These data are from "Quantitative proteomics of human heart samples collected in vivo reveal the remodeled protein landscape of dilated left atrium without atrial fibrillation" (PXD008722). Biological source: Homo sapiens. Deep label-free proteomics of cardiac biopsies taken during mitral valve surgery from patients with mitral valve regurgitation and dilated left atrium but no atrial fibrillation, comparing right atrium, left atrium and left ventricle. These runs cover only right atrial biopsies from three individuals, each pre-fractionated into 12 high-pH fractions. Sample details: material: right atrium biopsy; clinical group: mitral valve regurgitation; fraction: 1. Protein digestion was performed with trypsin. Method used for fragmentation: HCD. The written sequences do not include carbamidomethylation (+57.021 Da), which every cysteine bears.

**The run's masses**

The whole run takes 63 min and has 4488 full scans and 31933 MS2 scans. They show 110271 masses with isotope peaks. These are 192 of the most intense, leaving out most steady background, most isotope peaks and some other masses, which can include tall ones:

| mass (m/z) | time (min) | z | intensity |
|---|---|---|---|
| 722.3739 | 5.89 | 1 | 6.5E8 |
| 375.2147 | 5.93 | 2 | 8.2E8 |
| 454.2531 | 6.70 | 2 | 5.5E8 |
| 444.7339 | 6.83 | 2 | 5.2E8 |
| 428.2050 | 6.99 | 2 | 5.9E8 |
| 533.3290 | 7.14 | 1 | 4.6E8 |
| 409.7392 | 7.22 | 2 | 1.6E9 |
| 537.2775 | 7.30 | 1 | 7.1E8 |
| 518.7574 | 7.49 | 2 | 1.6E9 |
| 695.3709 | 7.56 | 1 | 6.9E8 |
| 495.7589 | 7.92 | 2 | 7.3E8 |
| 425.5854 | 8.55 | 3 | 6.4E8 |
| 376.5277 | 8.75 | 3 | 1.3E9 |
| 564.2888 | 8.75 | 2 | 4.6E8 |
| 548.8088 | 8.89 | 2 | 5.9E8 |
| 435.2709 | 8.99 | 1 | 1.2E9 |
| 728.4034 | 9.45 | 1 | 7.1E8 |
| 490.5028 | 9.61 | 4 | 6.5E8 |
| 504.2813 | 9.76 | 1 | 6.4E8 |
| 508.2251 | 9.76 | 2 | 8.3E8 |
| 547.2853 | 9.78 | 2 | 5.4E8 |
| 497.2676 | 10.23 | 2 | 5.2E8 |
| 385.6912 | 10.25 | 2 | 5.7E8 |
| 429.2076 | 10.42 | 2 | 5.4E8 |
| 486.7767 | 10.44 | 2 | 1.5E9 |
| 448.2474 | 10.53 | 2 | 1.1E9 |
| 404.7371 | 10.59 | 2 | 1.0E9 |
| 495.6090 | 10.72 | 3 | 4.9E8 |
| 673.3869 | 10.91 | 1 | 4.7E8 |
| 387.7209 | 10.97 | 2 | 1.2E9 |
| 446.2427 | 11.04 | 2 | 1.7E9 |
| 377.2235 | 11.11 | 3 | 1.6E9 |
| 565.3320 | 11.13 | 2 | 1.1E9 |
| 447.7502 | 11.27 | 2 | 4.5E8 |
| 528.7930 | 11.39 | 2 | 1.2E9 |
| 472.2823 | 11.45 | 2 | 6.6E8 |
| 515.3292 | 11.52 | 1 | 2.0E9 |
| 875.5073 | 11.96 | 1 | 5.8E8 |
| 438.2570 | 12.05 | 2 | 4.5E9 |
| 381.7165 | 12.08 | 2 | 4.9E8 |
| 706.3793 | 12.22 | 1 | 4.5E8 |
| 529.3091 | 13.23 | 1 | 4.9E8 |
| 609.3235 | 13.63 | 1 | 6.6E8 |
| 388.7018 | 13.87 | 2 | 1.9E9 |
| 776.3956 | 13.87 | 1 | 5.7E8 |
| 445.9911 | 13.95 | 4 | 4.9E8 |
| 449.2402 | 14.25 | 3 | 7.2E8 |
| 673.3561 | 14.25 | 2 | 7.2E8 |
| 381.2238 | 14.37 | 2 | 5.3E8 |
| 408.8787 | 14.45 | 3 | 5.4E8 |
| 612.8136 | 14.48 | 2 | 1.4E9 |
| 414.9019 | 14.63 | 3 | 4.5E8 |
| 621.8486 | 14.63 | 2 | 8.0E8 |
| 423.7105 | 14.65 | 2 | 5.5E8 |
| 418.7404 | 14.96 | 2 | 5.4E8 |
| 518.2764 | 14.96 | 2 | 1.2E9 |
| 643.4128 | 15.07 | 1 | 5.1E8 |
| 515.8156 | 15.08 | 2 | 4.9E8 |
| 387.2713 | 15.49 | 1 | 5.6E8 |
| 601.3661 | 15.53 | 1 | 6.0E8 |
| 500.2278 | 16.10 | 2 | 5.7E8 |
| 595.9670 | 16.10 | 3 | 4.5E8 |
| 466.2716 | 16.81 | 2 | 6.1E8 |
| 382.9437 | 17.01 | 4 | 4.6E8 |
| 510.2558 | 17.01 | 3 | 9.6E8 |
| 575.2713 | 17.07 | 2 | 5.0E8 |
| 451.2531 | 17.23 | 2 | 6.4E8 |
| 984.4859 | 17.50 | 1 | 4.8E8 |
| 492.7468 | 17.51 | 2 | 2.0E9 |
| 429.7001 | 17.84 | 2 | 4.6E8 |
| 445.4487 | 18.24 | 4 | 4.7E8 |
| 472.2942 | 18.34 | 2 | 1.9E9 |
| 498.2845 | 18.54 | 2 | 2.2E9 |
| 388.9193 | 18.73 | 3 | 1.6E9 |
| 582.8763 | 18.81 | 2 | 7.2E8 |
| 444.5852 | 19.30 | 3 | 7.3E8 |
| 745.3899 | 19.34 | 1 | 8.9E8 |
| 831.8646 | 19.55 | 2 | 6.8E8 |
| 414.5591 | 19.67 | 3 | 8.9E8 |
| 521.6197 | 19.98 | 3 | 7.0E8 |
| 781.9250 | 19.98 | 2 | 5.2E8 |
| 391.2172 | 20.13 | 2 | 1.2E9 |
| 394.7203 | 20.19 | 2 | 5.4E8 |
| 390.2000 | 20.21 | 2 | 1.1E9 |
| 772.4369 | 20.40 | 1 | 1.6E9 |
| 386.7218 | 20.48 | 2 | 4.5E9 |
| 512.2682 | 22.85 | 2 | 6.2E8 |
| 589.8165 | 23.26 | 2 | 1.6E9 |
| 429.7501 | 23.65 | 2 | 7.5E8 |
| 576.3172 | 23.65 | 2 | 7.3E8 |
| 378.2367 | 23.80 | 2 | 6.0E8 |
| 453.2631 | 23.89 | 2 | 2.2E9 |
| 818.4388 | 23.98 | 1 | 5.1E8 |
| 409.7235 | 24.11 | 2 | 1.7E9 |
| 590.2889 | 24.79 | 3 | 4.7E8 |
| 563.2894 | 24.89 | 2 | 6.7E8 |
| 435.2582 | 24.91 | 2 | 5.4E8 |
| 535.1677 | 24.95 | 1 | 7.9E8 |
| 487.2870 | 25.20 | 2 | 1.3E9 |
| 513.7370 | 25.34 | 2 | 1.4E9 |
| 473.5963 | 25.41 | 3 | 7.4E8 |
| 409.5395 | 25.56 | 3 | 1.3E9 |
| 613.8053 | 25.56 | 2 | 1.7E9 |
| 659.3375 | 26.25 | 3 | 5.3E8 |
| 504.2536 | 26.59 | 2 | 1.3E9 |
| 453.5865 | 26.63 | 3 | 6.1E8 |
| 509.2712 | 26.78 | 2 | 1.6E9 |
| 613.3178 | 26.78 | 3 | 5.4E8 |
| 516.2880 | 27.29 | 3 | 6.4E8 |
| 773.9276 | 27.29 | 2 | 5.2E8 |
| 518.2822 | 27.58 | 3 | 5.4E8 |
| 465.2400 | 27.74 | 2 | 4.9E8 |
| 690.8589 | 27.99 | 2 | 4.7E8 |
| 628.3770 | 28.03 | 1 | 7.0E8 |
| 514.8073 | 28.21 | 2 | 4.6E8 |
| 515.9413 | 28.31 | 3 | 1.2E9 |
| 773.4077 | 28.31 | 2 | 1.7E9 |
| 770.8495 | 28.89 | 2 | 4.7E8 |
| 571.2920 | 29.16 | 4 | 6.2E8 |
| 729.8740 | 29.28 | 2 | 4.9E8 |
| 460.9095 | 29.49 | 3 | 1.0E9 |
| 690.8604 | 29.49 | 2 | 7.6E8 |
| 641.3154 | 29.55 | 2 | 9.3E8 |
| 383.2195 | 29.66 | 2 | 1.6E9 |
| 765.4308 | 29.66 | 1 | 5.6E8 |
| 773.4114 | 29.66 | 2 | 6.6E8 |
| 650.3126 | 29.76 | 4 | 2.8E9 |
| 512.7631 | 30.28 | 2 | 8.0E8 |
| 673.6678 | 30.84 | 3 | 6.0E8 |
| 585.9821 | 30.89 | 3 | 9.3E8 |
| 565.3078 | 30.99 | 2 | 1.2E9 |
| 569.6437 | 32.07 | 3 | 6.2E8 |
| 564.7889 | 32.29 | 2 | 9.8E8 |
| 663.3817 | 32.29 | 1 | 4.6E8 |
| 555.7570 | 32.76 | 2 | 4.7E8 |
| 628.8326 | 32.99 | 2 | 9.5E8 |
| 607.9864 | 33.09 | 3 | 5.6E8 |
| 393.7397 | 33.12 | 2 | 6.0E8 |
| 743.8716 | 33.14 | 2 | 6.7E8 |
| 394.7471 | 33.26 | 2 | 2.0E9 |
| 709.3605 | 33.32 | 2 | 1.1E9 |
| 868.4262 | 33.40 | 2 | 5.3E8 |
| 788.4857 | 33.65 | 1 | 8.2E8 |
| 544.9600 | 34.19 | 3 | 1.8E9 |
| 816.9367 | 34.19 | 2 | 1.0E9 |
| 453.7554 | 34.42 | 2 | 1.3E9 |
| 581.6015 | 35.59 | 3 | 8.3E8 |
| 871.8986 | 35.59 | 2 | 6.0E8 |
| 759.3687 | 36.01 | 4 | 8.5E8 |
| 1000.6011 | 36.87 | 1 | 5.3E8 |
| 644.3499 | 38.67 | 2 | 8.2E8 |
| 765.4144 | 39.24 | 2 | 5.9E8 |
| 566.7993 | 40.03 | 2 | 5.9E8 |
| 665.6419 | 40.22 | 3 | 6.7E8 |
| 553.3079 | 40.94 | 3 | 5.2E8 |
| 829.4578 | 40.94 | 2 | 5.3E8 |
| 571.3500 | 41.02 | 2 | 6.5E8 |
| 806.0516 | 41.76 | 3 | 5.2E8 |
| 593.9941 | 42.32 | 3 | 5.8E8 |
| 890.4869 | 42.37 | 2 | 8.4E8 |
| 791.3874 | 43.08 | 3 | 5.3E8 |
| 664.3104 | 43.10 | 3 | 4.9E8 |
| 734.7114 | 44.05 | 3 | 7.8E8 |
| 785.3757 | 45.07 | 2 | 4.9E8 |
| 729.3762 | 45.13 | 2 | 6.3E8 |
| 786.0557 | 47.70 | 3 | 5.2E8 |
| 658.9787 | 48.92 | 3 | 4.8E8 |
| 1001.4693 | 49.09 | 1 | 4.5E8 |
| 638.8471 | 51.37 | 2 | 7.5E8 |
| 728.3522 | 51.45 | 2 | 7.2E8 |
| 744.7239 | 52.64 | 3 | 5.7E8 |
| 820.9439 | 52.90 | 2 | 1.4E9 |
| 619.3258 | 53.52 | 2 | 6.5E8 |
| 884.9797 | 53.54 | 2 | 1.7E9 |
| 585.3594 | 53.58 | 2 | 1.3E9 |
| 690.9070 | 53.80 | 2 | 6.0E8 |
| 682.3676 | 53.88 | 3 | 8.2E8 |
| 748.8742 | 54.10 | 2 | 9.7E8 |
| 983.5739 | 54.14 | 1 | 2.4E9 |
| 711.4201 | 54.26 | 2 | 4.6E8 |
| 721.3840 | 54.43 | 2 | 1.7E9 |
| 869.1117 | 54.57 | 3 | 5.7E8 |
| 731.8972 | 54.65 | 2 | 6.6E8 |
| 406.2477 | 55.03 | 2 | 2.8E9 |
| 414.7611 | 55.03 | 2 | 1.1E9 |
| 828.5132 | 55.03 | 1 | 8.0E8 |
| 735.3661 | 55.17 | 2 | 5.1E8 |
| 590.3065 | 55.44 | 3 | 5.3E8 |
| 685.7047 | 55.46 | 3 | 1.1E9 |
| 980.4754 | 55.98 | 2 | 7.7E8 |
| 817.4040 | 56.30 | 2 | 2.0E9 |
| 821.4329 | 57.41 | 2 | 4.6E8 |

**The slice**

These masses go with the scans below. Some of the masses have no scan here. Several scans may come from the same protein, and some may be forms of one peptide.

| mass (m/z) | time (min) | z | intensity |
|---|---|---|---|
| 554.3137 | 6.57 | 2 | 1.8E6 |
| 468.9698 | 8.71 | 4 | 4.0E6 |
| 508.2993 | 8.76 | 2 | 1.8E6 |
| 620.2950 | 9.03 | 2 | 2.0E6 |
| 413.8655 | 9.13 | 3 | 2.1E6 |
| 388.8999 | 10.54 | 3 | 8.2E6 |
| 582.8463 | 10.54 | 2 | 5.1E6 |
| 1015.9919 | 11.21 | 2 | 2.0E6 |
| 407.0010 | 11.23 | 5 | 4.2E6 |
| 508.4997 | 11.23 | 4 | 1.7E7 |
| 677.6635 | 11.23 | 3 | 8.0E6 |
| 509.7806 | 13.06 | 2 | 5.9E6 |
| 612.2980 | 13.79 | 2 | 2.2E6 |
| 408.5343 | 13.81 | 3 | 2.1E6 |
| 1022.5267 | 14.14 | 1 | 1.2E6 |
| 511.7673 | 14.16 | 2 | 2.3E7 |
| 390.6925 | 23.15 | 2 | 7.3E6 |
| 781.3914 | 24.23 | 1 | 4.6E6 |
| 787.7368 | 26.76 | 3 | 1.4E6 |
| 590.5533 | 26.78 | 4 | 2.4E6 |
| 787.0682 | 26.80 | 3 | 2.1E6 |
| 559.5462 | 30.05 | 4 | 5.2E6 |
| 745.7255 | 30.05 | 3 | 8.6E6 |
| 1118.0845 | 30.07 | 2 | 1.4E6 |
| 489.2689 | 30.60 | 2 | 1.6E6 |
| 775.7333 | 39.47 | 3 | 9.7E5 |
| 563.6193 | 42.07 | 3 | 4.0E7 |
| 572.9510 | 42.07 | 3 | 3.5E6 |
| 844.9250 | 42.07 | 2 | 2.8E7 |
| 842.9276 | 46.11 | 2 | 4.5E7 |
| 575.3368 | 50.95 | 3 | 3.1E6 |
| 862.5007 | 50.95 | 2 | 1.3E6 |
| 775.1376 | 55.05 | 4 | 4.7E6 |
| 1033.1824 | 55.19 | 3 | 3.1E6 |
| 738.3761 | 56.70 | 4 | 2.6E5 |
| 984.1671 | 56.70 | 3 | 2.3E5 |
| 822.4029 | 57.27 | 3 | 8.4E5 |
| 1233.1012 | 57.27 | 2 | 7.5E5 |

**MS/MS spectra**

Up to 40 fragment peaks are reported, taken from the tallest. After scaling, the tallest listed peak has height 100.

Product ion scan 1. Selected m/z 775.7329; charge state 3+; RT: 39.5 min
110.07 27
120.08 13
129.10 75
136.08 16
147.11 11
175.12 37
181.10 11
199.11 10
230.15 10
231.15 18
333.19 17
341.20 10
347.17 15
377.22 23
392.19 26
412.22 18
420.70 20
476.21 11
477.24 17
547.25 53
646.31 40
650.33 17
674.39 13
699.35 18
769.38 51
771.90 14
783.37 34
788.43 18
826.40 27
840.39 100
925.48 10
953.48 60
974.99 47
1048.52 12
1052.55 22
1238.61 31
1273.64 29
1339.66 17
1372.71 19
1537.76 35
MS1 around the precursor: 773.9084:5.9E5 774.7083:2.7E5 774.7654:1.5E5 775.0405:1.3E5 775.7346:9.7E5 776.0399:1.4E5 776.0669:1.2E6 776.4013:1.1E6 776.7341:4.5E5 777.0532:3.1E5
Top candidate: KTFPTVNPTTGEVIGHVAEGDR
How sure: 99%
Protein: Aldehyde dehydrogenase X, mitochondrial (ALDH1B1, P30837)
Fragment assignments: 175.12 [y1]; 347.17 [y3]; 476.21 [y4]; 547.25 [y5]; 646.31 [y6]; 783.37 [y7]; 392.19 [y7++]; 840.39 [y8]; 420.70 [y8++]; 953.48 [y9]; 477.24 [y9++]; 1052.55 [y10]; 1238.61 [y12]; 1339.66 [y13]; 1537.76 [y15]; 769.38 [y15++]; 826.40 [y16++]; 974.99 [y19++]; 650.33 [y19+++]; 1048.52 [y20++]; 699.35 [y20+++]; 230.15 [b2]; 377.22 [b3]; 674.39 [b6]; 788.43 [b7]; 1273.64 [b12]; 1372.71 [b13]; 771.90 [b15++]; 925.48 [b18++]; 181.10 [internal-PT-H2O]; 199.11 [internal-PT]; 412.22 [internal-PTVN]; 110.07 [immonium H]; 120.08 [immonium F]

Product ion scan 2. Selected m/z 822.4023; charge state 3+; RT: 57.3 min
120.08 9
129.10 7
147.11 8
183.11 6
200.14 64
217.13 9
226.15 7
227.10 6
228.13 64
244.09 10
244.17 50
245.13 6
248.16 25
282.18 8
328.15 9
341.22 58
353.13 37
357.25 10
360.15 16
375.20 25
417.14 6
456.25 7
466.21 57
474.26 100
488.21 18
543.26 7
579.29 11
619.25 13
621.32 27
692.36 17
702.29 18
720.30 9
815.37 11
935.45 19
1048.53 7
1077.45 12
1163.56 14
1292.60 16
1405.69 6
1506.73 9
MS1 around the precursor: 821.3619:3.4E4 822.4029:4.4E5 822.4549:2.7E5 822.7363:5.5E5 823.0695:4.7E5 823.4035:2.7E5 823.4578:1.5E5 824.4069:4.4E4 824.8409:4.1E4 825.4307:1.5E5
Top candidate: NLIPFDQMTIEDLNEAFPETK
How sure: 99%
Protein: ATP synthase peripheral stalk subunit d, mitochondrial (ATP5PD, O75947)
Fragment assignments: 147.11 [y1]; 248.16 [y2]; 474.26 [y4]; 621.32 [y5]; 692.36 [y6]; 935.45 [y8]; 1048.53 [y9]; 1163.56 [y10]; 1292.60 [y11]; 1405.69 [y12]; 1506.73 [y13]; 228.13 [b2]; 341.22 [b3]; 129.10 [y1-H2O]; 456.25 [y4-H2O]; 200.14 [a2]; 217.13 [internal-PF-CO]; 227.10 [internal-PE]; 244.09 [internal-DQ]; 245.13 [internal-PF]; 328.15 [internal-PET]; 360.15 [internal-PFD]; 488.21 [internal-PFDQ]; 619.25 [internal-PFDQM]; 720.30 [internal-PFDQMT]; 120.08 [immonium F]

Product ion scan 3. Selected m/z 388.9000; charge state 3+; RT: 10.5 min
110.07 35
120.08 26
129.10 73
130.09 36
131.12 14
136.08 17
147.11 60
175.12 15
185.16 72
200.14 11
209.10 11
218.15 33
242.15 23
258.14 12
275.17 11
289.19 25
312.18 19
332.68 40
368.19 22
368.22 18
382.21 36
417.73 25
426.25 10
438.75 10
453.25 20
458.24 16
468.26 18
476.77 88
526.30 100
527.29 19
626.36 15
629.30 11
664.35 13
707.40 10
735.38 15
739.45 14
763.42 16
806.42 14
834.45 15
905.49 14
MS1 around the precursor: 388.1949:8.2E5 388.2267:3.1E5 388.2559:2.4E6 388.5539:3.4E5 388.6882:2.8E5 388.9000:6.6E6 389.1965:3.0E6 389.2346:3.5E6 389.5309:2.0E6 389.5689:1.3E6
Top candidate: LVQRLEHAAK
How sure: 99%
Protein: Talin-1 (TLN1, Q9Y490)
Fragment assignments: 147.11 [y1]; 218.15 [y2]; 289.19 [y3]; 426.25 [y4]; 476.77 [y8++]; 526.30 [y9++]; 739.45 [b6]; 438.75 [b7++]; 129.10 [y1-H2O]; 130.09 [y1-NH3]; 200.14 [y2-H2O]; 468.26 [y8-NH3++]; 185.16 [a2]; 209.10 [internal-HA]; 527.29 [internal-QRLE]; 110.07 [immonium H]

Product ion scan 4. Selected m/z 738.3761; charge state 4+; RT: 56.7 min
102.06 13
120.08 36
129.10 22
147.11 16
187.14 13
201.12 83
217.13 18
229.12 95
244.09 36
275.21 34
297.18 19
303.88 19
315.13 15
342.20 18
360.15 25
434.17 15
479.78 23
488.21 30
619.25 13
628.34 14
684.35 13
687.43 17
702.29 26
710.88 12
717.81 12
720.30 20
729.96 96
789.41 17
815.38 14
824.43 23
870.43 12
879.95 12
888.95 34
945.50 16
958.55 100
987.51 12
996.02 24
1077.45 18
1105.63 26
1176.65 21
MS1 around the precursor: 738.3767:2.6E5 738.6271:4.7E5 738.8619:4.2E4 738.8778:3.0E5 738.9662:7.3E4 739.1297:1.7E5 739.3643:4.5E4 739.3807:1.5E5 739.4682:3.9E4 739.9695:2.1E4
Top candidate: N[+0.9840]LIPFDQMTIEDLNEAFPETKLDKK
How sure: 85%
Protein: ATP synthase peripheral stalk subunit d, mitochondrial (ATP5PD, O75947)
Fragment assignments: 147.11 [y1]; 275.21 [y2]; 958.55 [y8]; 479.78 [y8++]; 1105.63 [y9]; 1176.65 [y10]; 824.43 [y14++]; 888.95 [y15++]; 945.50 [y16++]; 996.02 [y17++]; 870.43 [y22+++]; 229.12 [b2]; 342.20 [b3]; 129.10 [y1-H2O]; 879.95 [y15-H2O++]; 987.51 [y17-NH3++]; 201.12 [a2]; 244.09 [internal-DQ]; 315.13 [internal-NEA]; 360.15 [internal-PFD]; 488.21 [internal-PFDQ]; 619.25 [internal-PFDQM]; 684.35 [internal-PETKLD]; 720.30 [internal-PFDQMT]; 102.06 [immonium E]; 120.08 [immonium F]

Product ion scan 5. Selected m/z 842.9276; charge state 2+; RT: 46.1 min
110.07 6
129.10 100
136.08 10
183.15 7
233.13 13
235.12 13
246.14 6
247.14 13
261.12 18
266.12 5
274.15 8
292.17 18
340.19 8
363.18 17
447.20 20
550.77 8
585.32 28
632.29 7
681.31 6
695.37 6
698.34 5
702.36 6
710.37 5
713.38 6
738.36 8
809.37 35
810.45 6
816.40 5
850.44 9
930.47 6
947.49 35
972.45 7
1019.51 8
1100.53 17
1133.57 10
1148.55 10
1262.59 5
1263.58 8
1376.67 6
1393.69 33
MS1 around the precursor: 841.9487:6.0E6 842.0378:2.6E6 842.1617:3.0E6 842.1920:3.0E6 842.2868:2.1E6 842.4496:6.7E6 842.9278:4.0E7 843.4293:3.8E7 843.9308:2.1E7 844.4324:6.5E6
Top candidate: KYPYWPHQPIENL
How sure: 99%
Protein: ATP synthase peripheral stalk subunit d, mitochondrial (ATP5PD, O75947)
Fragment assignments: 246.14 [y2]; 585.32 [y5]; 713.38 [y6]; 850.44 [y7]; 947.49 [y8]; 1133.57 [y9]; 1393.69 [y11]; 292.17 [b2]; 738.36 [b5]; 1100.53 [b8]; 550.77 [b8++]; 695.37 [y6-H2O]; 930.47 [y8-NH3]; 1376.67 [y11-NH3]; 274.15 [b2-H2O]; 710.37 [a5]; 233.13 [internal-YP-CO]; 235.12 [internal-PH]; 261.12 [internal-YP]; 266.12 [internal-HQ]; 340.19 [internal-PIE]; 363.18 [internal-PHQ]; 447.20 [internal-PYW]; 681.31 [internal-PYWPH]; 702.36 [internal-PHQPIE]; 809.37 [internal-PYWPHQ]; 110.07 [immonium H]; 136.08 [immonium Y]

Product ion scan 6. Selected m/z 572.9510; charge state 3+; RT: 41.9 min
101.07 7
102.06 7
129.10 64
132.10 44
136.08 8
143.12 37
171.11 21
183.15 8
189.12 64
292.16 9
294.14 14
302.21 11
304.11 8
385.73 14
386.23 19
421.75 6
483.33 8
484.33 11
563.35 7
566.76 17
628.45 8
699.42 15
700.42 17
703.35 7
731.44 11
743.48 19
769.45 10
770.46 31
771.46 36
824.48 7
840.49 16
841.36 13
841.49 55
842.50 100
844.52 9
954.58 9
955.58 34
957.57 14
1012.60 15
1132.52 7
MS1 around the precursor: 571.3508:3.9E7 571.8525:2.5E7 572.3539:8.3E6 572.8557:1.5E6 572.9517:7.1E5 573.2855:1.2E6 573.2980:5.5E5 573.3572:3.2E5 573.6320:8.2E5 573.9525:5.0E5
Top candidate: KYPYW[+31.9898]PHQPIENL
How sure: 35%
Protein: ATP synthase peripheral stalk subunit d, mitochondrial (ATP5PD, O75947), if the peptide is right
Fragment assignments: 132.10 [y1]; 292.16 [b2]; 1132.52 [b8]; 566.76 [b8++]; 101.07 [immonium Q]; 102.06 [immonium E]; 136.08 [immonium Y]

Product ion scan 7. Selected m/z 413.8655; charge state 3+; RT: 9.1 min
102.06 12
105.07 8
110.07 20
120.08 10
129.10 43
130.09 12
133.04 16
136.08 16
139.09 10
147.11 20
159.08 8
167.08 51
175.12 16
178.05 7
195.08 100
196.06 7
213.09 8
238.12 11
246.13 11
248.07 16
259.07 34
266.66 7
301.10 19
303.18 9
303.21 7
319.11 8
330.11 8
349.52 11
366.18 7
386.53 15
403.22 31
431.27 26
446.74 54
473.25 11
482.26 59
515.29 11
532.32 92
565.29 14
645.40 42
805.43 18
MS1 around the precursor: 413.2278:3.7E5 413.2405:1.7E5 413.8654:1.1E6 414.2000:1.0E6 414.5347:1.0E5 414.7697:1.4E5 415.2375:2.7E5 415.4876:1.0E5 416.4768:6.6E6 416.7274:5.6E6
Top candidate: EM[+15.9949]ASCITQRK
How sure: 99%
Protein: Pre-rRNA-processing protein TSR2 homolog (TSR2, Q969E8)
Fragment assignments: 147.11 [y1]; 303.21 [y2]; 431.27 [y3]; 532.32 [y4]; 266.66 [y4++]; 645.40 [y5]; 805.43 [y6]; 403.22 [y6++]; 446.74 [y7++]; 482.26 [y8++]; 129.10 [y1-H2O]; 130.09 [y1-NH3]; 515.29 [y4-NH3]; 473.25 [y8-H2O++]; 213.09 [b2-CH4SO]; 259.07 [b2-H2O]; 330.11 [b3-H2O]; 102.06 [a1]; 159.08 [internal-AS]; 248.07 [internal-SC]; 301.10 [internal-ASC-H2O]; 319.11 [internal-ASC]; 133.04 [immonium C(cam)]

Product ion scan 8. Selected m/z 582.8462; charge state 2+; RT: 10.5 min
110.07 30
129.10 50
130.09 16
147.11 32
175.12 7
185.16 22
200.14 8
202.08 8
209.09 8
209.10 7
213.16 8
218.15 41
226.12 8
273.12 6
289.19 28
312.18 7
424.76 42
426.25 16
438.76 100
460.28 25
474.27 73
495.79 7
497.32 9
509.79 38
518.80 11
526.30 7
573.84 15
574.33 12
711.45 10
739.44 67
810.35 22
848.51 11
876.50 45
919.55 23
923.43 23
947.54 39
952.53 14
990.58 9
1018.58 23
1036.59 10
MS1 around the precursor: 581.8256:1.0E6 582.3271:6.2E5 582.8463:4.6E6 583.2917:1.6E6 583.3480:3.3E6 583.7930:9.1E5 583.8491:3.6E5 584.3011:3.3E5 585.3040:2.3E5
Same neutral mass as scan 3, in a different charge state and at about the same time. The peaks in common include scan 3's b6, b7++, y1, y2, y3, y4 and y9++.
Top candidate: LVQRLEHAAK
How sure: 99%
Protein: Talin-1 (TLN1, Q9Y490)
Fragment assignments: 147.11 [y1]; 218.15 [y2]; 289.19 [y3]; 426.25 [y4]; 952.53 [y8]; 526.30 [y9++]; 213.16 [b2]; 497.32 [b4]; 739.44 [b6]; 876.50 [b7]; 438.76 [b7++]; 947.54 [b8]; 474.27 [b8++]; 1018.58 [b9]; 509.79 [b9++]; 129.10 [y1-H2O]; 130.09 [y1-NH3]; 200.14 [y2-H2O]; 185.16 [a2]; 711.45 [a6]; 848.51 [a7]; 919.55 [a8]; 990.58 [a9]; 573.84 [parent-H2O++]; 574.33 [parent-NH3++]; 209.10 [internal-HA]; 110.07 [immonium H]

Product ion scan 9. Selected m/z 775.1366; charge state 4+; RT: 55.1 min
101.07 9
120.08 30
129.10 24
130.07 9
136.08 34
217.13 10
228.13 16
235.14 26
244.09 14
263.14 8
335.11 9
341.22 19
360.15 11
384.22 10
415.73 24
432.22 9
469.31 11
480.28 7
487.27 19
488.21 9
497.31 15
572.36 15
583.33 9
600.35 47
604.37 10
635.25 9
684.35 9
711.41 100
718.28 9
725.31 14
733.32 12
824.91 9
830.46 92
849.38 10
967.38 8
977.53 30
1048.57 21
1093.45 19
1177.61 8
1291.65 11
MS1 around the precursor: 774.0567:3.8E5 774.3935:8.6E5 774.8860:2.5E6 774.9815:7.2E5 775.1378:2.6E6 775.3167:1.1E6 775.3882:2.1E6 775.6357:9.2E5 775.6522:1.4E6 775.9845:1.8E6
Top candidate: MKNLIPFDQM[+15.9949]TIEDLNEAFPETKLDK at M+1
How sure: 85%
Protein: ATP synthase peripheral stalk subunit d, mitochondrial (ATP5PD, O75947)
Fragment assignments: 604.37 [y5]; 830.46 [y7]; 415.73 [y7++]; 977.53 [y8]; 1048.57 [y9]; 1177.61 [y10]; 1291.65 [y11]; 824.91 [y14++]; 487.27 [b4]; 600.35 [b5]; 129.10 [y1-H2O]; 583.33 [b5-NH3]; 572.36 [a5]; 228.13 [internal-NL]; 244.09 [internal-DQ]; 341.22 [internal-NLI]; 360.15 [internal-PFD]; 469.31 [internal-KNLI]; 488.21 [internal-PFDQ]; 635.25 [internal-PFDQM[+15.9949]]; 684.35 [internal-PETKLD]; 101.07 [immonium Q]; 120.08 [immonium F]

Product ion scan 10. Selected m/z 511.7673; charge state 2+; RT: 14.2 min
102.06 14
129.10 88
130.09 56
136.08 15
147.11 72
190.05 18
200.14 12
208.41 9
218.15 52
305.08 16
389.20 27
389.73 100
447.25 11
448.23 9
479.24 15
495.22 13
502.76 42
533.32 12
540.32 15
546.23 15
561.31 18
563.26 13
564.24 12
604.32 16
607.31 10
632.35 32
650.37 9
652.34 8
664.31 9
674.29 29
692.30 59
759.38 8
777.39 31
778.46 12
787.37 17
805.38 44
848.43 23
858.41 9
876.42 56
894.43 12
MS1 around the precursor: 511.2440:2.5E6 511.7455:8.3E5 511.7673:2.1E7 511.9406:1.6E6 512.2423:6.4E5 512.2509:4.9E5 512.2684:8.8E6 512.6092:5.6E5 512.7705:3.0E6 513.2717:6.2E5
Top candidate: EDYRQIAK
How sure: 99%
Protein: Stress-induced-phosphoprotein 1 (STIP1, P31948)
Fragment assignments: 147.11 [y1]; 218.15 [y2]; 778.46 [y6]; 389.73 [y6++]; 447.25 [y7++]; 564.24 [b4]; 692.30 [b5]; 805.38 [b6]; 876.42 [b7]; 129.10 [y1-H2O]; 130.09 [y1-NH3]; 200.14 [y2-H2O]; 546.23 [b4-H2O]; 674.29 [b5-H2O]; 787.37 [b6-H2O]; 858.41 [b7-H2O]; 102.06 [a1]; 664.31 [a5]; 777.39 [a6]; 848.43 [a7]; 502.76 [parent-H2O++]; 448.23 [internal-YRQ]; 561.31 [internal-YRQI]; 563.26 [internal-DYRQ]; 136.08 [immonium Y]

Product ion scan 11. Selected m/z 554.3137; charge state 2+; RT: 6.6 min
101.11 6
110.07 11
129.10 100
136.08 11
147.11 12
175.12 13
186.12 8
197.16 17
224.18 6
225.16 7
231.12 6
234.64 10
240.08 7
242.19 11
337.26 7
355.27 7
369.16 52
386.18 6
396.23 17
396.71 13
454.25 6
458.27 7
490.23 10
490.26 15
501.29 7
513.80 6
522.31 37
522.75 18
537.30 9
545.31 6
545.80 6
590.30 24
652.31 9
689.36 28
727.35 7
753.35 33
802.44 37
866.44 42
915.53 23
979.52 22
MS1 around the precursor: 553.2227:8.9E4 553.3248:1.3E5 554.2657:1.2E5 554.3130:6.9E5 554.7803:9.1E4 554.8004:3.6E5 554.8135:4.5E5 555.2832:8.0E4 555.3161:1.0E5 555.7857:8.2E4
Top candidate: KLITSM[+15.9949]RDK
How sure: 99%
Protein: Talin-1 (TLN1, Q9Y490)
Fragment assignments: 147.11 [y1]; 652.31 [y5]; 753.35 [y6]; 866.44 [y7]; 979.52 [y8]; 490.26 [y8++]; 242.19 [b2]; 355.27 [b3]; 129.10 [y1-H2O]; 689.36 [y6-CH4SO]; 802.44 [y7-CH4SO]; 915.53 [y8-CH4SO]; 458.27 [y8-CH4SO++]; 224.18 [b2-H2O]; 225.16 [b2-NH3]; 337.26 [b3-H2O]; 101.11 [a1]; 522.31 [parent-CH4SO++]; 545.31 [parent-H2O++]; 545.80 [parent-NH3++]

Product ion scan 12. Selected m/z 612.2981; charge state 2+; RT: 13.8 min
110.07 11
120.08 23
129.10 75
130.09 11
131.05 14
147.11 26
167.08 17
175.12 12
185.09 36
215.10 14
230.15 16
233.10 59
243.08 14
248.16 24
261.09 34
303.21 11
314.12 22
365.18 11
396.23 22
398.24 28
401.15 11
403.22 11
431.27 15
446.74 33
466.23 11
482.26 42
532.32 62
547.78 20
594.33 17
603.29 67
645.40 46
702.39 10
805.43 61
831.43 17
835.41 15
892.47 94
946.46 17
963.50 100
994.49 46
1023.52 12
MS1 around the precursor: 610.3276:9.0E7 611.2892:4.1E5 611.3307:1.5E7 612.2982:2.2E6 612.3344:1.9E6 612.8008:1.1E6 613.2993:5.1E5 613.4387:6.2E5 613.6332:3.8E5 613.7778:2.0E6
Compared with scan 7, the neutral mass is about 15.99 Da lighter. Recurring here: that scan's y2, y3, y4, y5, y6, y6++, y7++ and y8++.
Top candidate: EMASCITQRK
How sure: 99%
Protein: Pre-rRNA-processing protein TSR2 homolog (TSR2, Q969E8)
Fragment assignments: 147.11 [y1]; 303.21 [y2]; 431.27 [y3]; 532.32 [y4]; 645.40 [y5]; 805.43 [y6]; 403.22 [y6++]; 892.47 [y7]; 446.74 [y7++]; 963.50 [y8]; 482.26 [y8++]; 547.78 [y9++]; 261.09 [b2]; 129.10 [y1-H2O]; 130.09 [y1-NH3]; 243.08 [b2-H2O]; 314.12 [b3-H2O]; 401.15 [b4-H2O]; 233.10 [a2]; 603.29 [parent-H2O++]

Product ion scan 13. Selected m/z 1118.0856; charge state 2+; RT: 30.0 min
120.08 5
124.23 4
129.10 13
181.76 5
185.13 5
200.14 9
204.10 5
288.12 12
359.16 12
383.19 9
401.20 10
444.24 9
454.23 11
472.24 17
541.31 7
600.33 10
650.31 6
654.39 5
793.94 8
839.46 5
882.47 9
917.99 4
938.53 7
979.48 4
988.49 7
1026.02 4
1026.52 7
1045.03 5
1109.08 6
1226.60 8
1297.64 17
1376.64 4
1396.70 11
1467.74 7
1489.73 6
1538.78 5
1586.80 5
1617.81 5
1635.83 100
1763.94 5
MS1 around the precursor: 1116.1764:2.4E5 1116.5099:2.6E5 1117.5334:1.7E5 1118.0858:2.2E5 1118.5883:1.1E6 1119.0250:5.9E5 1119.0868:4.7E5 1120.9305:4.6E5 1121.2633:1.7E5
Top candidate: LASEAKPAAVAAENEEIGSHIK
How sure: 99%
Protein: Talin-1 (TLN1, Q9Y490)
Fragment assignments: 541.31 [y5]; 654.39 [y6]; 1026.52 [y9]; 1226.60 [y11]; 1297.64 [y12]; 1396.70 [y13]; 1467.74 [y14]; 1538.78 [y15]; 1635.83 [y16]; 1763.94 [y17]; 882.47 [y17++]; 917.99 [y18++]; 1026.02 [y20++]; 185.13 [b2]; 401.20 [b4]; 472.24 [b5]; 600.33 [b6]; 839.46 [b9]; 938.53 [b10]; 988.49 [b20++]; 1045.03 [b21++]; 129.10 [y1-H2O]; 1617.81 [y16-H2O]; 383.19 [b4-H2O]; 454.23 [b5-H2O]; 979.48 [b20-H2O++]; 444.24 [a5]; 1109.08 [parent-H2O++]; 200.14 [internal-AK]; 288.12 [internal-ASE]; 359.16 [internal-ASEA]

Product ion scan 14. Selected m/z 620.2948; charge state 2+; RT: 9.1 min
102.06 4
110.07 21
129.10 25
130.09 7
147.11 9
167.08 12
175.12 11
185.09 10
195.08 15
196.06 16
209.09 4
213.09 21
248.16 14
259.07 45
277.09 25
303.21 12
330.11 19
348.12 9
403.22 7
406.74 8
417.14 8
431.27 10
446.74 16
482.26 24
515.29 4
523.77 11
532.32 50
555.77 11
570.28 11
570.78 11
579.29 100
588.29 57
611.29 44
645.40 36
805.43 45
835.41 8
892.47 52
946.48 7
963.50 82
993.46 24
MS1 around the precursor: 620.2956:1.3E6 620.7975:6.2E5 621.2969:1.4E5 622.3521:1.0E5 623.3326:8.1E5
Same neutral mass as scan 7, at another charge and at about the same time. Shared peaks include that scan's y2, y3, y4, y5, y6, y6++, y7++ and y8++.
Top candidate: EM[+15.9949]ASCITQRK
How sure: 99%
Protein: Pre-rRNA-processing protein TSR2 homolog (TSR2, Q969E8)
Fragment assignments: 147.11 [y1]; 303.21 [y2]; 431.27 [y3]; 532.32 [y4]; 645.40 [y5]; 805.43 [y6]; 403.22 [y6++]; 892.47 [y7]; 446.74 [y7++]; 963.50 [y8]; 482.26 [y8++]; 555.77 [y9++]; 277.09 [b2]; 348.12 [b3]; 129.10 [y1-H2O]; 130.09 [y1-NH3]; 515.29 [y4-NH3]; 946.48 [y8-NH3]; 523.77 [y9-CH4SO++]; 213.09 [b2-CH4SO]; 259.07 [b2-H2O]; 330.11 [b3-H2O]; 417.14 [b4-H2O]; 102.06 [a1]; 588.29 [parent-CH4SO++]; 611.29 [parent-H2O++]

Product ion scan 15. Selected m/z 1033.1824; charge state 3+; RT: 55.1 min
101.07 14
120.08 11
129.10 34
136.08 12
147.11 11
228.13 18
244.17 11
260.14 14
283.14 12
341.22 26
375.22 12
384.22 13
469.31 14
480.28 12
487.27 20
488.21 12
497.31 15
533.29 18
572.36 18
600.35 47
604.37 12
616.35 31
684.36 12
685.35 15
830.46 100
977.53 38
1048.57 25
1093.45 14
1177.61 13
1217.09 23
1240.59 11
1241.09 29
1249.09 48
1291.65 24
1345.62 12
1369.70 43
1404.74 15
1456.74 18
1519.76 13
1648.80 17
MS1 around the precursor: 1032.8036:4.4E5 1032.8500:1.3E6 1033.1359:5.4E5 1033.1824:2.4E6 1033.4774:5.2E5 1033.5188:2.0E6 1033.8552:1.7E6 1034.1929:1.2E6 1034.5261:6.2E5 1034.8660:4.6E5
Top candidate: MKNLIPFDQM[+15.9949]TIEDLNEAFPETKLDK at M+1
How sure: 95%
Protein: ATP synthase peripheral stalk subunit d, mitochondrial (ATP5PD, O75947)
Fragment assignments: 147.11 [y1]; 375.22 [y3]; 604.37 [y5]; 830.46 [y7]; 977.53 [y8]; 1048.57 [y9]; 1177.61 [y10]; 1291.65 [y11]; 1404.74 [y12]; 1519.76 [y13]; 1648.80 [y14]; 1249.09 [y21++]; 260.14 [b2]; 487.27 [b4]; 600.35 [b5]; 129.10 [y1-H2O]; 1217.09 [y21-CH4SO++]; 1240.59 [y21-NH3++]; 572.36 [a5]; 228.13 [internal-NL]; 341.22 [internal-NLI]; 469.31 [internal-KNLI]; 488.21 [internal-PFDQ]; 684.36 [internal-PETKLD]; 101.07 [immonium Q]; 120.08 [immonium F]; 685.35 [internal-PETKLD M+1]; 1241.09 [y21-NH3++ M+1]

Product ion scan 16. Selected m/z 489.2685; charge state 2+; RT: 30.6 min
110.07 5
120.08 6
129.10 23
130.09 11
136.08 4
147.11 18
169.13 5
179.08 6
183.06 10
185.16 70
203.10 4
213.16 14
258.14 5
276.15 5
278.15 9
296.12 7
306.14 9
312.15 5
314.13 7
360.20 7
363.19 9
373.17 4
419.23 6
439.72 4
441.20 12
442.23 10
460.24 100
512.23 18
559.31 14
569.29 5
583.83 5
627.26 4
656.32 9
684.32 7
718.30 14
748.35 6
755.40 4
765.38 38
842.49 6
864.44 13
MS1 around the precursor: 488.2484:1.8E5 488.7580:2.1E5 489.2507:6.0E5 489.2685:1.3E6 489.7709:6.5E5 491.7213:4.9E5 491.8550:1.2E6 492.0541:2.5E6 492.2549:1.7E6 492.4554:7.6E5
Top candidate: IVSALW[+31.9898]EK
How sure: 85%
Protein: Nesprin-2 (SYNE2, Q8WXH0)
Fragment assignments: 147.11 [y1]; 276.15 [y2]; 765.38 [y6]; 864.44 [y7]; 213.16 [b2]; 129.10 [y1-H2O]; 130.09 [y1-NH3]; 258.14 [y2-H2O]; 748.35 [y6-NH3]; 185.16 [a2]

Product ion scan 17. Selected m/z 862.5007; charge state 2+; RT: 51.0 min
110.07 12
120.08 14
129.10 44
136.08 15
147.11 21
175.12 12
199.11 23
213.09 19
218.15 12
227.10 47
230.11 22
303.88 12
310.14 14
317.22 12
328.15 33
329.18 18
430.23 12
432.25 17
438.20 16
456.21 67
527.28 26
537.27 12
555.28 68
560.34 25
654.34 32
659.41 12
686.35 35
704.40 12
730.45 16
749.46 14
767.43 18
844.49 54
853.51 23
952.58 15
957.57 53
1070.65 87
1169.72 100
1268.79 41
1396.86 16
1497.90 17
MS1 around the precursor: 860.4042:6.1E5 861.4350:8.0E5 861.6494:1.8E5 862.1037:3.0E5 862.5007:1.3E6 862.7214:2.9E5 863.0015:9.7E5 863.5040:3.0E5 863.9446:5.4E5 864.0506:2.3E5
Top candidate: PETQVVLINAVKDVAK
How sure: 99%
Protein: Talin-1 (TLN1, Q9Y490)
Fragment assignments: 147.11 [y1]; 218.15 [y2]; 317.22 [y3]; 432.25 [y4]; 560.34 [y5]; 659.41 [y6]; 730.45 [y7]; 844.49 [y8]; 957.57 [y9]; 1070.65 [y10]; 1169.72 [y11]; 1268.79 [y12]; 1396.86 [y13]; 1497.90 [y14]; 749.46 [y14++]; 227.10 [b2]; 328.15 [b3]; 456.21 [b4]; 555.28 [b5]; 654.34 [b6]; 767.43 [b7]; 704.40 [b13++]; 129.10 [y1-H2O]; 310.14 [b3-H2O]; 438.20 [b4-H2O]; 537.27 [b5-H2O]; 199.11 [a2]; 527.28 [a5]; 230.11 [internal-TQ]; 329.18 [internal-TQV]

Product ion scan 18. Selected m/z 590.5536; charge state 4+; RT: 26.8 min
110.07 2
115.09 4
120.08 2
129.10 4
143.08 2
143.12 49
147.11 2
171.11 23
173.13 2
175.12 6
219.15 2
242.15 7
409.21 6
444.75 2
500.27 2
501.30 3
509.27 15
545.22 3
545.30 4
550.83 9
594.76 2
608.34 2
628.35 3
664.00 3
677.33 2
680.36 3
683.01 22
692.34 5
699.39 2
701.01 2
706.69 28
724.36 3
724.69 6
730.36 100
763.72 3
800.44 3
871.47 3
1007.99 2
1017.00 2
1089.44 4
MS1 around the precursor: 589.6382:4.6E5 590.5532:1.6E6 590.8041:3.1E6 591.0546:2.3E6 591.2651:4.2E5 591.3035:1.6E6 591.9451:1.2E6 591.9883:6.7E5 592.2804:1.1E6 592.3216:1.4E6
Top candidate: AVAAGNSCRQEDVIATANLSRR
How sure: 90%
Protein: Talin-1 (TLN1, Q9Y490)
Fragment assignments: 175.12 [y1]; 444.75 [y8++]; 501.30 [y9++]; 550.83 [y10++]; 608.34 [y11++]; 664.00 [y17+++]; 683.01 [y18+++]; 706.69 [y19+++]; 730.36 [y20+++]; 171.11 [b2]; 242.15 [b3]; 628.35 [y5-NH3]; 699.39 [y6-NH3]; 800.44 [y7-NH3]; 871.47 [y8-NH3]; 143.12 [a2]; 115.09 [internal-AA-CO]; 143.08 [internal-AA]

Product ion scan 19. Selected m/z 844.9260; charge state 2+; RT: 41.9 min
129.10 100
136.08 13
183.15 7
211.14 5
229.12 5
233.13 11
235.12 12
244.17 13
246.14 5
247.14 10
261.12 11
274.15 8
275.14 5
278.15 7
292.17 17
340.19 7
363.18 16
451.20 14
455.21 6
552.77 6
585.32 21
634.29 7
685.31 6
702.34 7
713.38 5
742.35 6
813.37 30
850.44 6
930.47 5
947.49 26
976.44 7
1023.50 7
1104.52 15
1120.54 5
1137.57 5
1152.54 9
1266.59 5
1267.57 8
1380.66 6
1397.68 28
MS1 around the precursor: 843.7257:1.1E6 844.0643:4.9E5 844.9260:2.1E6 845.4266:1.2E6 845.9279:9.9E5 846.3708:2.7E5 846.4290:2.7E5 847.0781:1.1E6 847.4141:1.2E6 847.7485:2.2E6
Compared with scan 5, the neutral mass is about 4.00 Da heavier. Shared peaks include that scan's b2, y2, y5, y6, y7 and y8. Moved by the same mass, divided by the ion's charge: scan 5's b5 to 742.35, b8 to 1104.52, b8++ to 552.77, y9 to 1137.57, y11 to 1397.68.
Top candidate: KYPYW[+3.9949]PHQPIENL
How sure: 90%
Protein: ATP synthase peripheral stalk subunit d, mitochondrial (ATP5PD, O75947)
Fragment assignments: 246.14 [y2]; 585.32 [y5]; 713.38 [y6]; 850.44 [y7]; 947.49 [y8]; 1137.57 [y9]; 1397.68 [y11]; 292.17 [b2]; 742.35 [b5]; 1104.52 [b8]; 552.77 [b8++]; 229.12 [y2-NH3]; 930.47 [y8-NH3]; 1120.54 [y9-NH3]; 1380.66 [y11-NH3]; 274.15 [b2-H2O]; 275.14 [b2-NH3]; 340.19 [internal-PIE]; 363.18 [internal-PHQ]; 451.20 [internal-PYW[+3.9949]]; 685.31 [internal-PYW[+3.9949]PH]; 813.37 [internal-PYW[+3.9949]PHQ]; 136.08 [immonium Y]

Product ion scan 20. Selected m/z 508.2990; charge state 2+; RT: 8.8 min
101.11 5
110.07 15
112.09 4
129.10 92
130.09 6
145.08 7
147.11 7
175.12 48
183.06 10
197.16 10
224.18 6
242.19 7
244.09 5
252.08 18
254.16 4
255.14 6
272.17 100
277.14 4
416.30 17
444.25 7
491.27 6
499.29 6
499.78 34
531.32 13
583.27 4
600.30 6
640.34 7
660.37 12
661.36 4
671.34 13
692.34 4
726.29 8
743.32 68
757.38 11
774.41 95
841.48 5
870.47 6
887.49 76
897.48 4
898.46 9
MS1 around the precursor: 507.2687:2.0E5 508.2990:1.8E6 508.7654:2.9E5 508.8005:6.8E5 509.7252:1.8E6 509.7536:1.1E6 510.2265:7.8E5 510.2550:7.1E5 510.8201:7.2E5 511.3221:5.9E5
Top candidate: KLNEDLKR
How sure: 99%
Protein: Leucine-rich repeat-containing protein 39 (LRRC39, Q96DD0)
Fragment assignments: 175.12 [y1]; 416.30 [y3]; 531.32 [y4]; 660.37 [y5]; 774.41 [y6]; 887.49 [y7]; 444.25 [y7++]; 242.19 [b2]; 600.30 [b5]; 841.48 [b7]; 757.38 [y6-NH3]; 870.47 [y7-NH3]; 224.18 [b2-H2O]; 583.27 [b5-NH3]; 101.11 [a1]; 499.29 [parent-H2O++]; 499.78 [parent-NH3++]; 244.09 [internal-NE]; 112.09 [immonium R-NH3]

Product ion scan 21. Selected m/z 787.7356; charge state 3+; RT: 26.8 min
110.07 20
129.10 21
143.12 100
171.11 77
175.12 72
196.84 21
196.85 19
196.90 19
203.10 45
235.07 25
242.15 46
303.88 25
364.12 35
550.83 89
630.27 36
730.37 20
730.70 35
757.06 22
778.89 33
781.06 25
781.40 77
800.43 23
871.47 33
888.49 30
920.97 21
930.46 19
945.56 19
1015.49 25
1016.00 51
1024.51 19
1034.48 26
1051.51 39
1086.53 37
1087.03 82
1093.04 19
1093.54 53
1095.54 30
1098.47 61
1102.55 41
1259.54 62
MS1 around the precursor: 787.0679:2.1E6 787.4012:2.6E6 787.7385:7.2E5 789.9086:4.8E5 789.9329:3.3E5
Top candidate: AVAAGNSCRQEDVIATANLSRR at M+2
How sure: 90%
Protein: Talin-1 (TLN1, Q9Y490)
Fragment assignments: 175.12 [y1]; 550.83 [y10++]; 730.37 [y20+++]; 171.11 [b2]; 242.15 [b3]; 1259.54 [b12]; 630.27 [b12++]; 1093.04 [b21++]; 800.43 [y7-NH3]; 871.47 [y8-NH3]; 1086.53 [y20-NH3++]; 143.12 [a2]; 781.06 [parent-H2O+++]; 781.40 [parent-NH3+++]; 730.70 [y20+++ M+1]; 1087.03 [y20-NH3++ M+1]; 1093.54 [b21++ M+1]

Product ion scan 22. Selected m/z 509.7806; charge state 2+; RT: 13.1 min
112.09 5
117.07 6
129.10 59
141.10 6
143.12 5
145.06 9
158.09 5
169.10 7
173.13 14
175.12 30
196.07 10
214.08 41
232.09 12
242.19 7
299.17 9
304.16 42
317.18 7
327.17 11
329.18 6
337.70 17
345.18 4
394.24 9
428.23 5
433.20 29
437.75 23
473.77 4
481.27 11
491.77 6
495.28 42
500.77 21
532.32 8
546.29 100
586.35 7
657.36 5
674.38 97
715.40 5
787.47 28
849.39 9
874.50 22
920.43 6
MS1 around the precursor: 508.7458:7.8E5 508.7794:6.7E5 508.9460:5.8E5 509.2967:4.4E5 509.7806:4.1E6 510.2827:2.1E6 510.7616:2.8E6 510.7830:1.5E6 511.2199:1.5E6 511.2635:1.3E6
Top candidate: GSSLKIEER
How sure: 99%
Protein: Caldesmon (CALD1, Q05682)
Fragment assignments: 175.12 [y1]; 304.16 [y2]; 433.20 [y3]; 546.29 [y4]; 674.38 [y5]; 337.70 [y5++]; 787.47 [y6]; 394.24 [y6++]; 874.50 [y7]; 437.75 [y7++]; 481.27 [y8++]; 145.06 [b2]; 232.09 [b3]; 345.18 [b4]; 586.35 [b6]; 715.40 [b7]; 158.09 [y1-NH3]; 657.36 [y5-NH3]; 329.18 [y5-NH3++]; 214.08 [b3-H2O]; 327.17 [b4-H2O]; 117.07 [a2]; 317.18 [a4]; 500.77 [parent-H2O++]; 242.19 [internal-LK]; 112.09 [immonium R-NH3]

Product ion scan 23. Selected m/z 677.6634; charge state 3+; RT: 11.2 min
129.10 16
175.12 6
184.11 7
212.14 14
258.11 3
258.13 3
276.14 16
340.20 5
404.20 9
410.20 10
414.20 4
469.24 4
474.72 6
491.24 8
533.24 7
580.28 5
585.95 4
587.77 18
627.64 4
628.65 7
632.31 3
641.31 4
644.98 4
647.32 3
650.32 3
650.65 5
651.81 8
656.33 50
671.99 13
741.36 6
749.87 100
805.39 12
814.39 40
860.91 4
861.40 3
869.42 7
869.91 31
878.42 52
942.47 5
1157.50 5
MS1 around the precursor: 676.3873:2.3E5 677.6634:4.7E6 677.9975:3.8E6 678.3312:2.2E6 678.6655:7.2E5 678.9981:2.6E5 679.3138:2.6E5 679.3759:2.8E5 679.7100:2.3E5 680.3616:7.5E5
Top candidate: M[+15.9949]KQEPVKPEEGRDMANR
How sure: 99%
Protein: Transforming protein RhoA (RHOA, P61586)
Fragment assignments: 175.12 [y1]; 491.24 [y4]; 410.20 [y7++]; 474.72 [y8++]; 587.77 [y10++]; 651.81 [y11++]; 749.87 [y13++]; 814.39 [y14++]; 878.42 [y15++]; 585.95 [y15+++]; 942.47 [y16++]; 628.65 [y16+++]; 276.14 [b2]; 404.20 [b3]; 533.24 [b4]; 1157.50 [y10-NH3]; 741.36 [y13-NH3++]; 805.39 [y14-H2O++]; 869.42 [y15-H2O++]; 869.91 [y15-NH3++]; 212.14 [b2-CH4SO]; 258.13 [b2-H2O]; 340.20 [b3-CH4SO]; 469.24 [b8-NH3++]; 656.33 [parent-CH4SO+++]; 671.99 [parent-NH3+++]; 258.11 [internal-QE]

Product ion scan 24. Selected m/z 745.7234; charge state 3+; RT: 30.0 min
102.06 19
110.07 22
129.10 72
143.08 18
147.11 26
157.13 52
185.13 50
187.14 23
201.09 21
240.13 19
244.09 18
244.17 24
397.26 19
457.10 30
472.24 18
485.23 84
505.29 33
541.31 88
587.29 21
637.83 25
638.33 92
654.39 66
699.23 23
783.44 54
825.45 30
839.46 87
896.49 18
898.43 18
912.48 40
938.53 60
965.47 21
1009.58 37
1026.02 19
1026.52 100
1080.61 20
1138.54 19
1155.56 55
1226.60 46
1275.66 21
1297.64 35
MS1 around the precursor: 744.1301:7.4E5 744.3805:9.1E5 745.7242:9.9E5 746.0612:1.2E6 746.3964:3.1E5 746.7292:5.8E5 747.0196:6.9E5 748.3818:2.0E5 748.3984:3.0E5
Same neutral mass as scan 13, in a different charge state and at about the same time. The peaks in common include that scan's b9, b10, y5, y6, y9, y11, y12 and y20++.
Top candidate: LASEAKPAAVAAENEEIGSHIK
How sure: 99%
Protein: Talin-1 (TLN1, Q9Y490)
Fragment assignments: 147.11 [y1]; 397.26 [y3]; 541.31 [y5]; 654.39 [y6]; 783.44 [y7]; 912.48 [y8]; 1026.52 [y9]; 1155.56 [y10]; 1226.60 [y11]; 1297.64 [y12]; 1026.02 [y20++]; 185.13 [b2]; 472.24 [b5]; 839.46 [b9]; 938.53 [b10]; 505.29 [b11++]; 1080.61 [b12]; 129.10 [y1-H2O]; 1138.54 [y10-NH3]; 157.13 [a2]; 244.17 [a3]; 143.08 [internal-AA]; 201.09 [internal-EA]; 240.13 [internal-PAA]; 244.09 [internal-EN]; 102.06 [immonium E]; 110.07 [immonium H]

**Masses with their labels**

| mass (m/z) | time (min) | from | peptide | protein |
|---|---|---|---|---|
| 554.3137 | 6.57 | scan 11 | KLITSM[+15.9949]RDK | TLN1 |
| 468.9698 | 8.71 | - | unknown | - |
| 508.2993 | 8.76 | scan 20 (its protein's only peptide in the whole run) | KLNEDLKR | LRRC39 (rests on one peptide) |
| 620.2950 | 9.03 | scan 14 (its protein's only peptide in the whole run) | EM[+15.9949]ASCITQRK | TSR2 (rests on one peptide) |
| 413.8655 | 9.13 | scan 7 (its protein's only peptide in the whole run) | EM[+15.9949]ASCITQRK | TSR2 (rests on one peptide) |
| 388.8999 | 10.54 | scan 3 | LVQRLEHAAK | TLN1 |
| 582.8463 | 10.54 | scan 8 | LVQRLEHAAK | TLN1 |
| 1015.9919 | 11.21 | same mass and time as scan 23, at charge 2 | M[+15.9949]KQEPVKPEEGRDMANR | RHOA |
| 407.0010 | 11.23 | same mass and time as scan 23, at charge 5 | M[+15.9949]KQEPVKPEEGRDMANR | RHOA |
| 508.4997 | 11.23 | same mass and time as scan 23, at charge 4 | M[+15.9949]KQEPVKPEEGRDMANR | RHOA |
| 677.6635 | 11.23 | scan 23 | M[+15.9949]KQEPVKPEEGRDMANR | RHOA |
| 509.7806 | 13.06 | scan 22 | GSSLKIEER | CALD1 |
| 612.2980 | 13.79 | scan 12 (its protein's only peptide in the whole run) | EMASCITQRK | TSR2 (rests on one peptide) |
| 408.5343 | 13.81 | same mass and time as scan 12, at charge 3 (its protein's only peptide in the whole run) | EMASCITQRK | TSR2 (rests on one peptide) |
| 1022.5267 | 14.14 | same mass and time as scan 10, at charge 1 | EDYRQIAK | STIP1 |
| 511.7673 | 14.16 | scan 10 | EDYRQIAK | STIP1 |
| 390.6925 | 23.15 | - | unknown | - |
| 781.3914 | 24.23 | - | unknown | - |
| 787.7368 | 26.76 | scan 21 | AVAAGNSCRQEDVIATANLSRR at M+2 | TLN1 |
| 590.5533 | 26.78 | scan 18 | AVAAGNSCRQEDVIATANLSRR | TLN1 |
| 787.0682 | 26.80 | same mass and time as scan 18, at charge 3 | AVAAGNSCRQEDVIATANLSRR | TLN1 |
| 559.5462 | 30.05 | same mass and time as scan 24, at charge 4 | LASEAKPAAVAAENEEIGSHIK | TLN1 |
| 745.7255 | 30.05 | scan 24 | LASEAKPAAVAAENEEIGSHIK | TLN1 |
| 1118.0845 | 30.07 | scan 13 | LASEAKPAAVAAENEEIGSHIK | TLN1 |
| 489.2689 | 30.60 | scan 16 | IVSALW[+31.9898]EK | SYNE2 |
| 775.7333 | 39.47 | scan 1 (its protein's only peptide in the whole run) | KTFPTVNPTTGEVIGHVAEGDR | ALDH1B1 (rests on one peptide) |
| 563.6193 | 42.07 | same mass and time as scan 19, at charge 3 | KYPYW[+3.9949]PHQPIENL | ATP5PD |
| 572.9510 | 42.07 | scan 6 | KYPYW[+31.9898]PHQPIENL (only a guess) | ATP5PD, if the peptide is right |
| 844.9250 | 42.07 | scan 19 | KYPYW[+3.9949]PHQPIENL | ATP5PD |
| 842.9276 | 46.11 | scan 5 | KYPYWPHQPIENL | ATP5PD |
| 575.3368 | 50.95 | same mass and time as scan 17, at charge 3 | PETQVVLINAVKDVAK | TLN1 |
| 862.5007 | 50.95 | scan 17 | PETQVVLINAVKDVAK | TLN1 |
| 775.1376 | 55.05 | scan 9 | MKNLIPFDQM[+15.9949]TIEDLNEAFPETKLDK at M+1 | ATP5PD |
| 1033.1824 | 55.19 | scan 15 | MKNLIPFDQM[+15.9949]TIEDLNEAFPETKLDK at M+1 | ATP5PD |
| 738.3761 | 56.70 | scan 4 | N[+0.9840]LIPFDQMTIEDLNEAFPETKLDKK | ATP5PD |
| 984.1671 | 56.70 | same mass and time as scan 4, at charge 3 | N[+0.9840]LIPFDQMTIEDLNEAFPETKLDKK | ATP5PD |
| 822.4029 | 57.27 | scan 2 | NLIPFDQMTIEDLNEAFPETK | ATP5PD |
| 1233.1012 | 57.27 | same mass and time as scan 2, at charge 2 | NLIPFDQMTIEDLNEAFPETK | ATP5PD |

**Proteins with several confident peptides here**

- Scans 2, 4, 5, 9, 15 and 19: 4 peptides of ATP synthase peripheral stalk subunit d, mitochondrial (ATP5PD, O75947). These scans cover residues 122-161 of its 161 residues. Scan 6 may belong here too.
- Scans 3, 8, 11, 13, 17, 18, 21 and 24: 5 peptides of Talin-1 (TLN1, Q9Y490). These scans cover residues 913-922, 1646-1654, 1896-1917, 2074-2089 and 2189-2210 of its 2541 residues.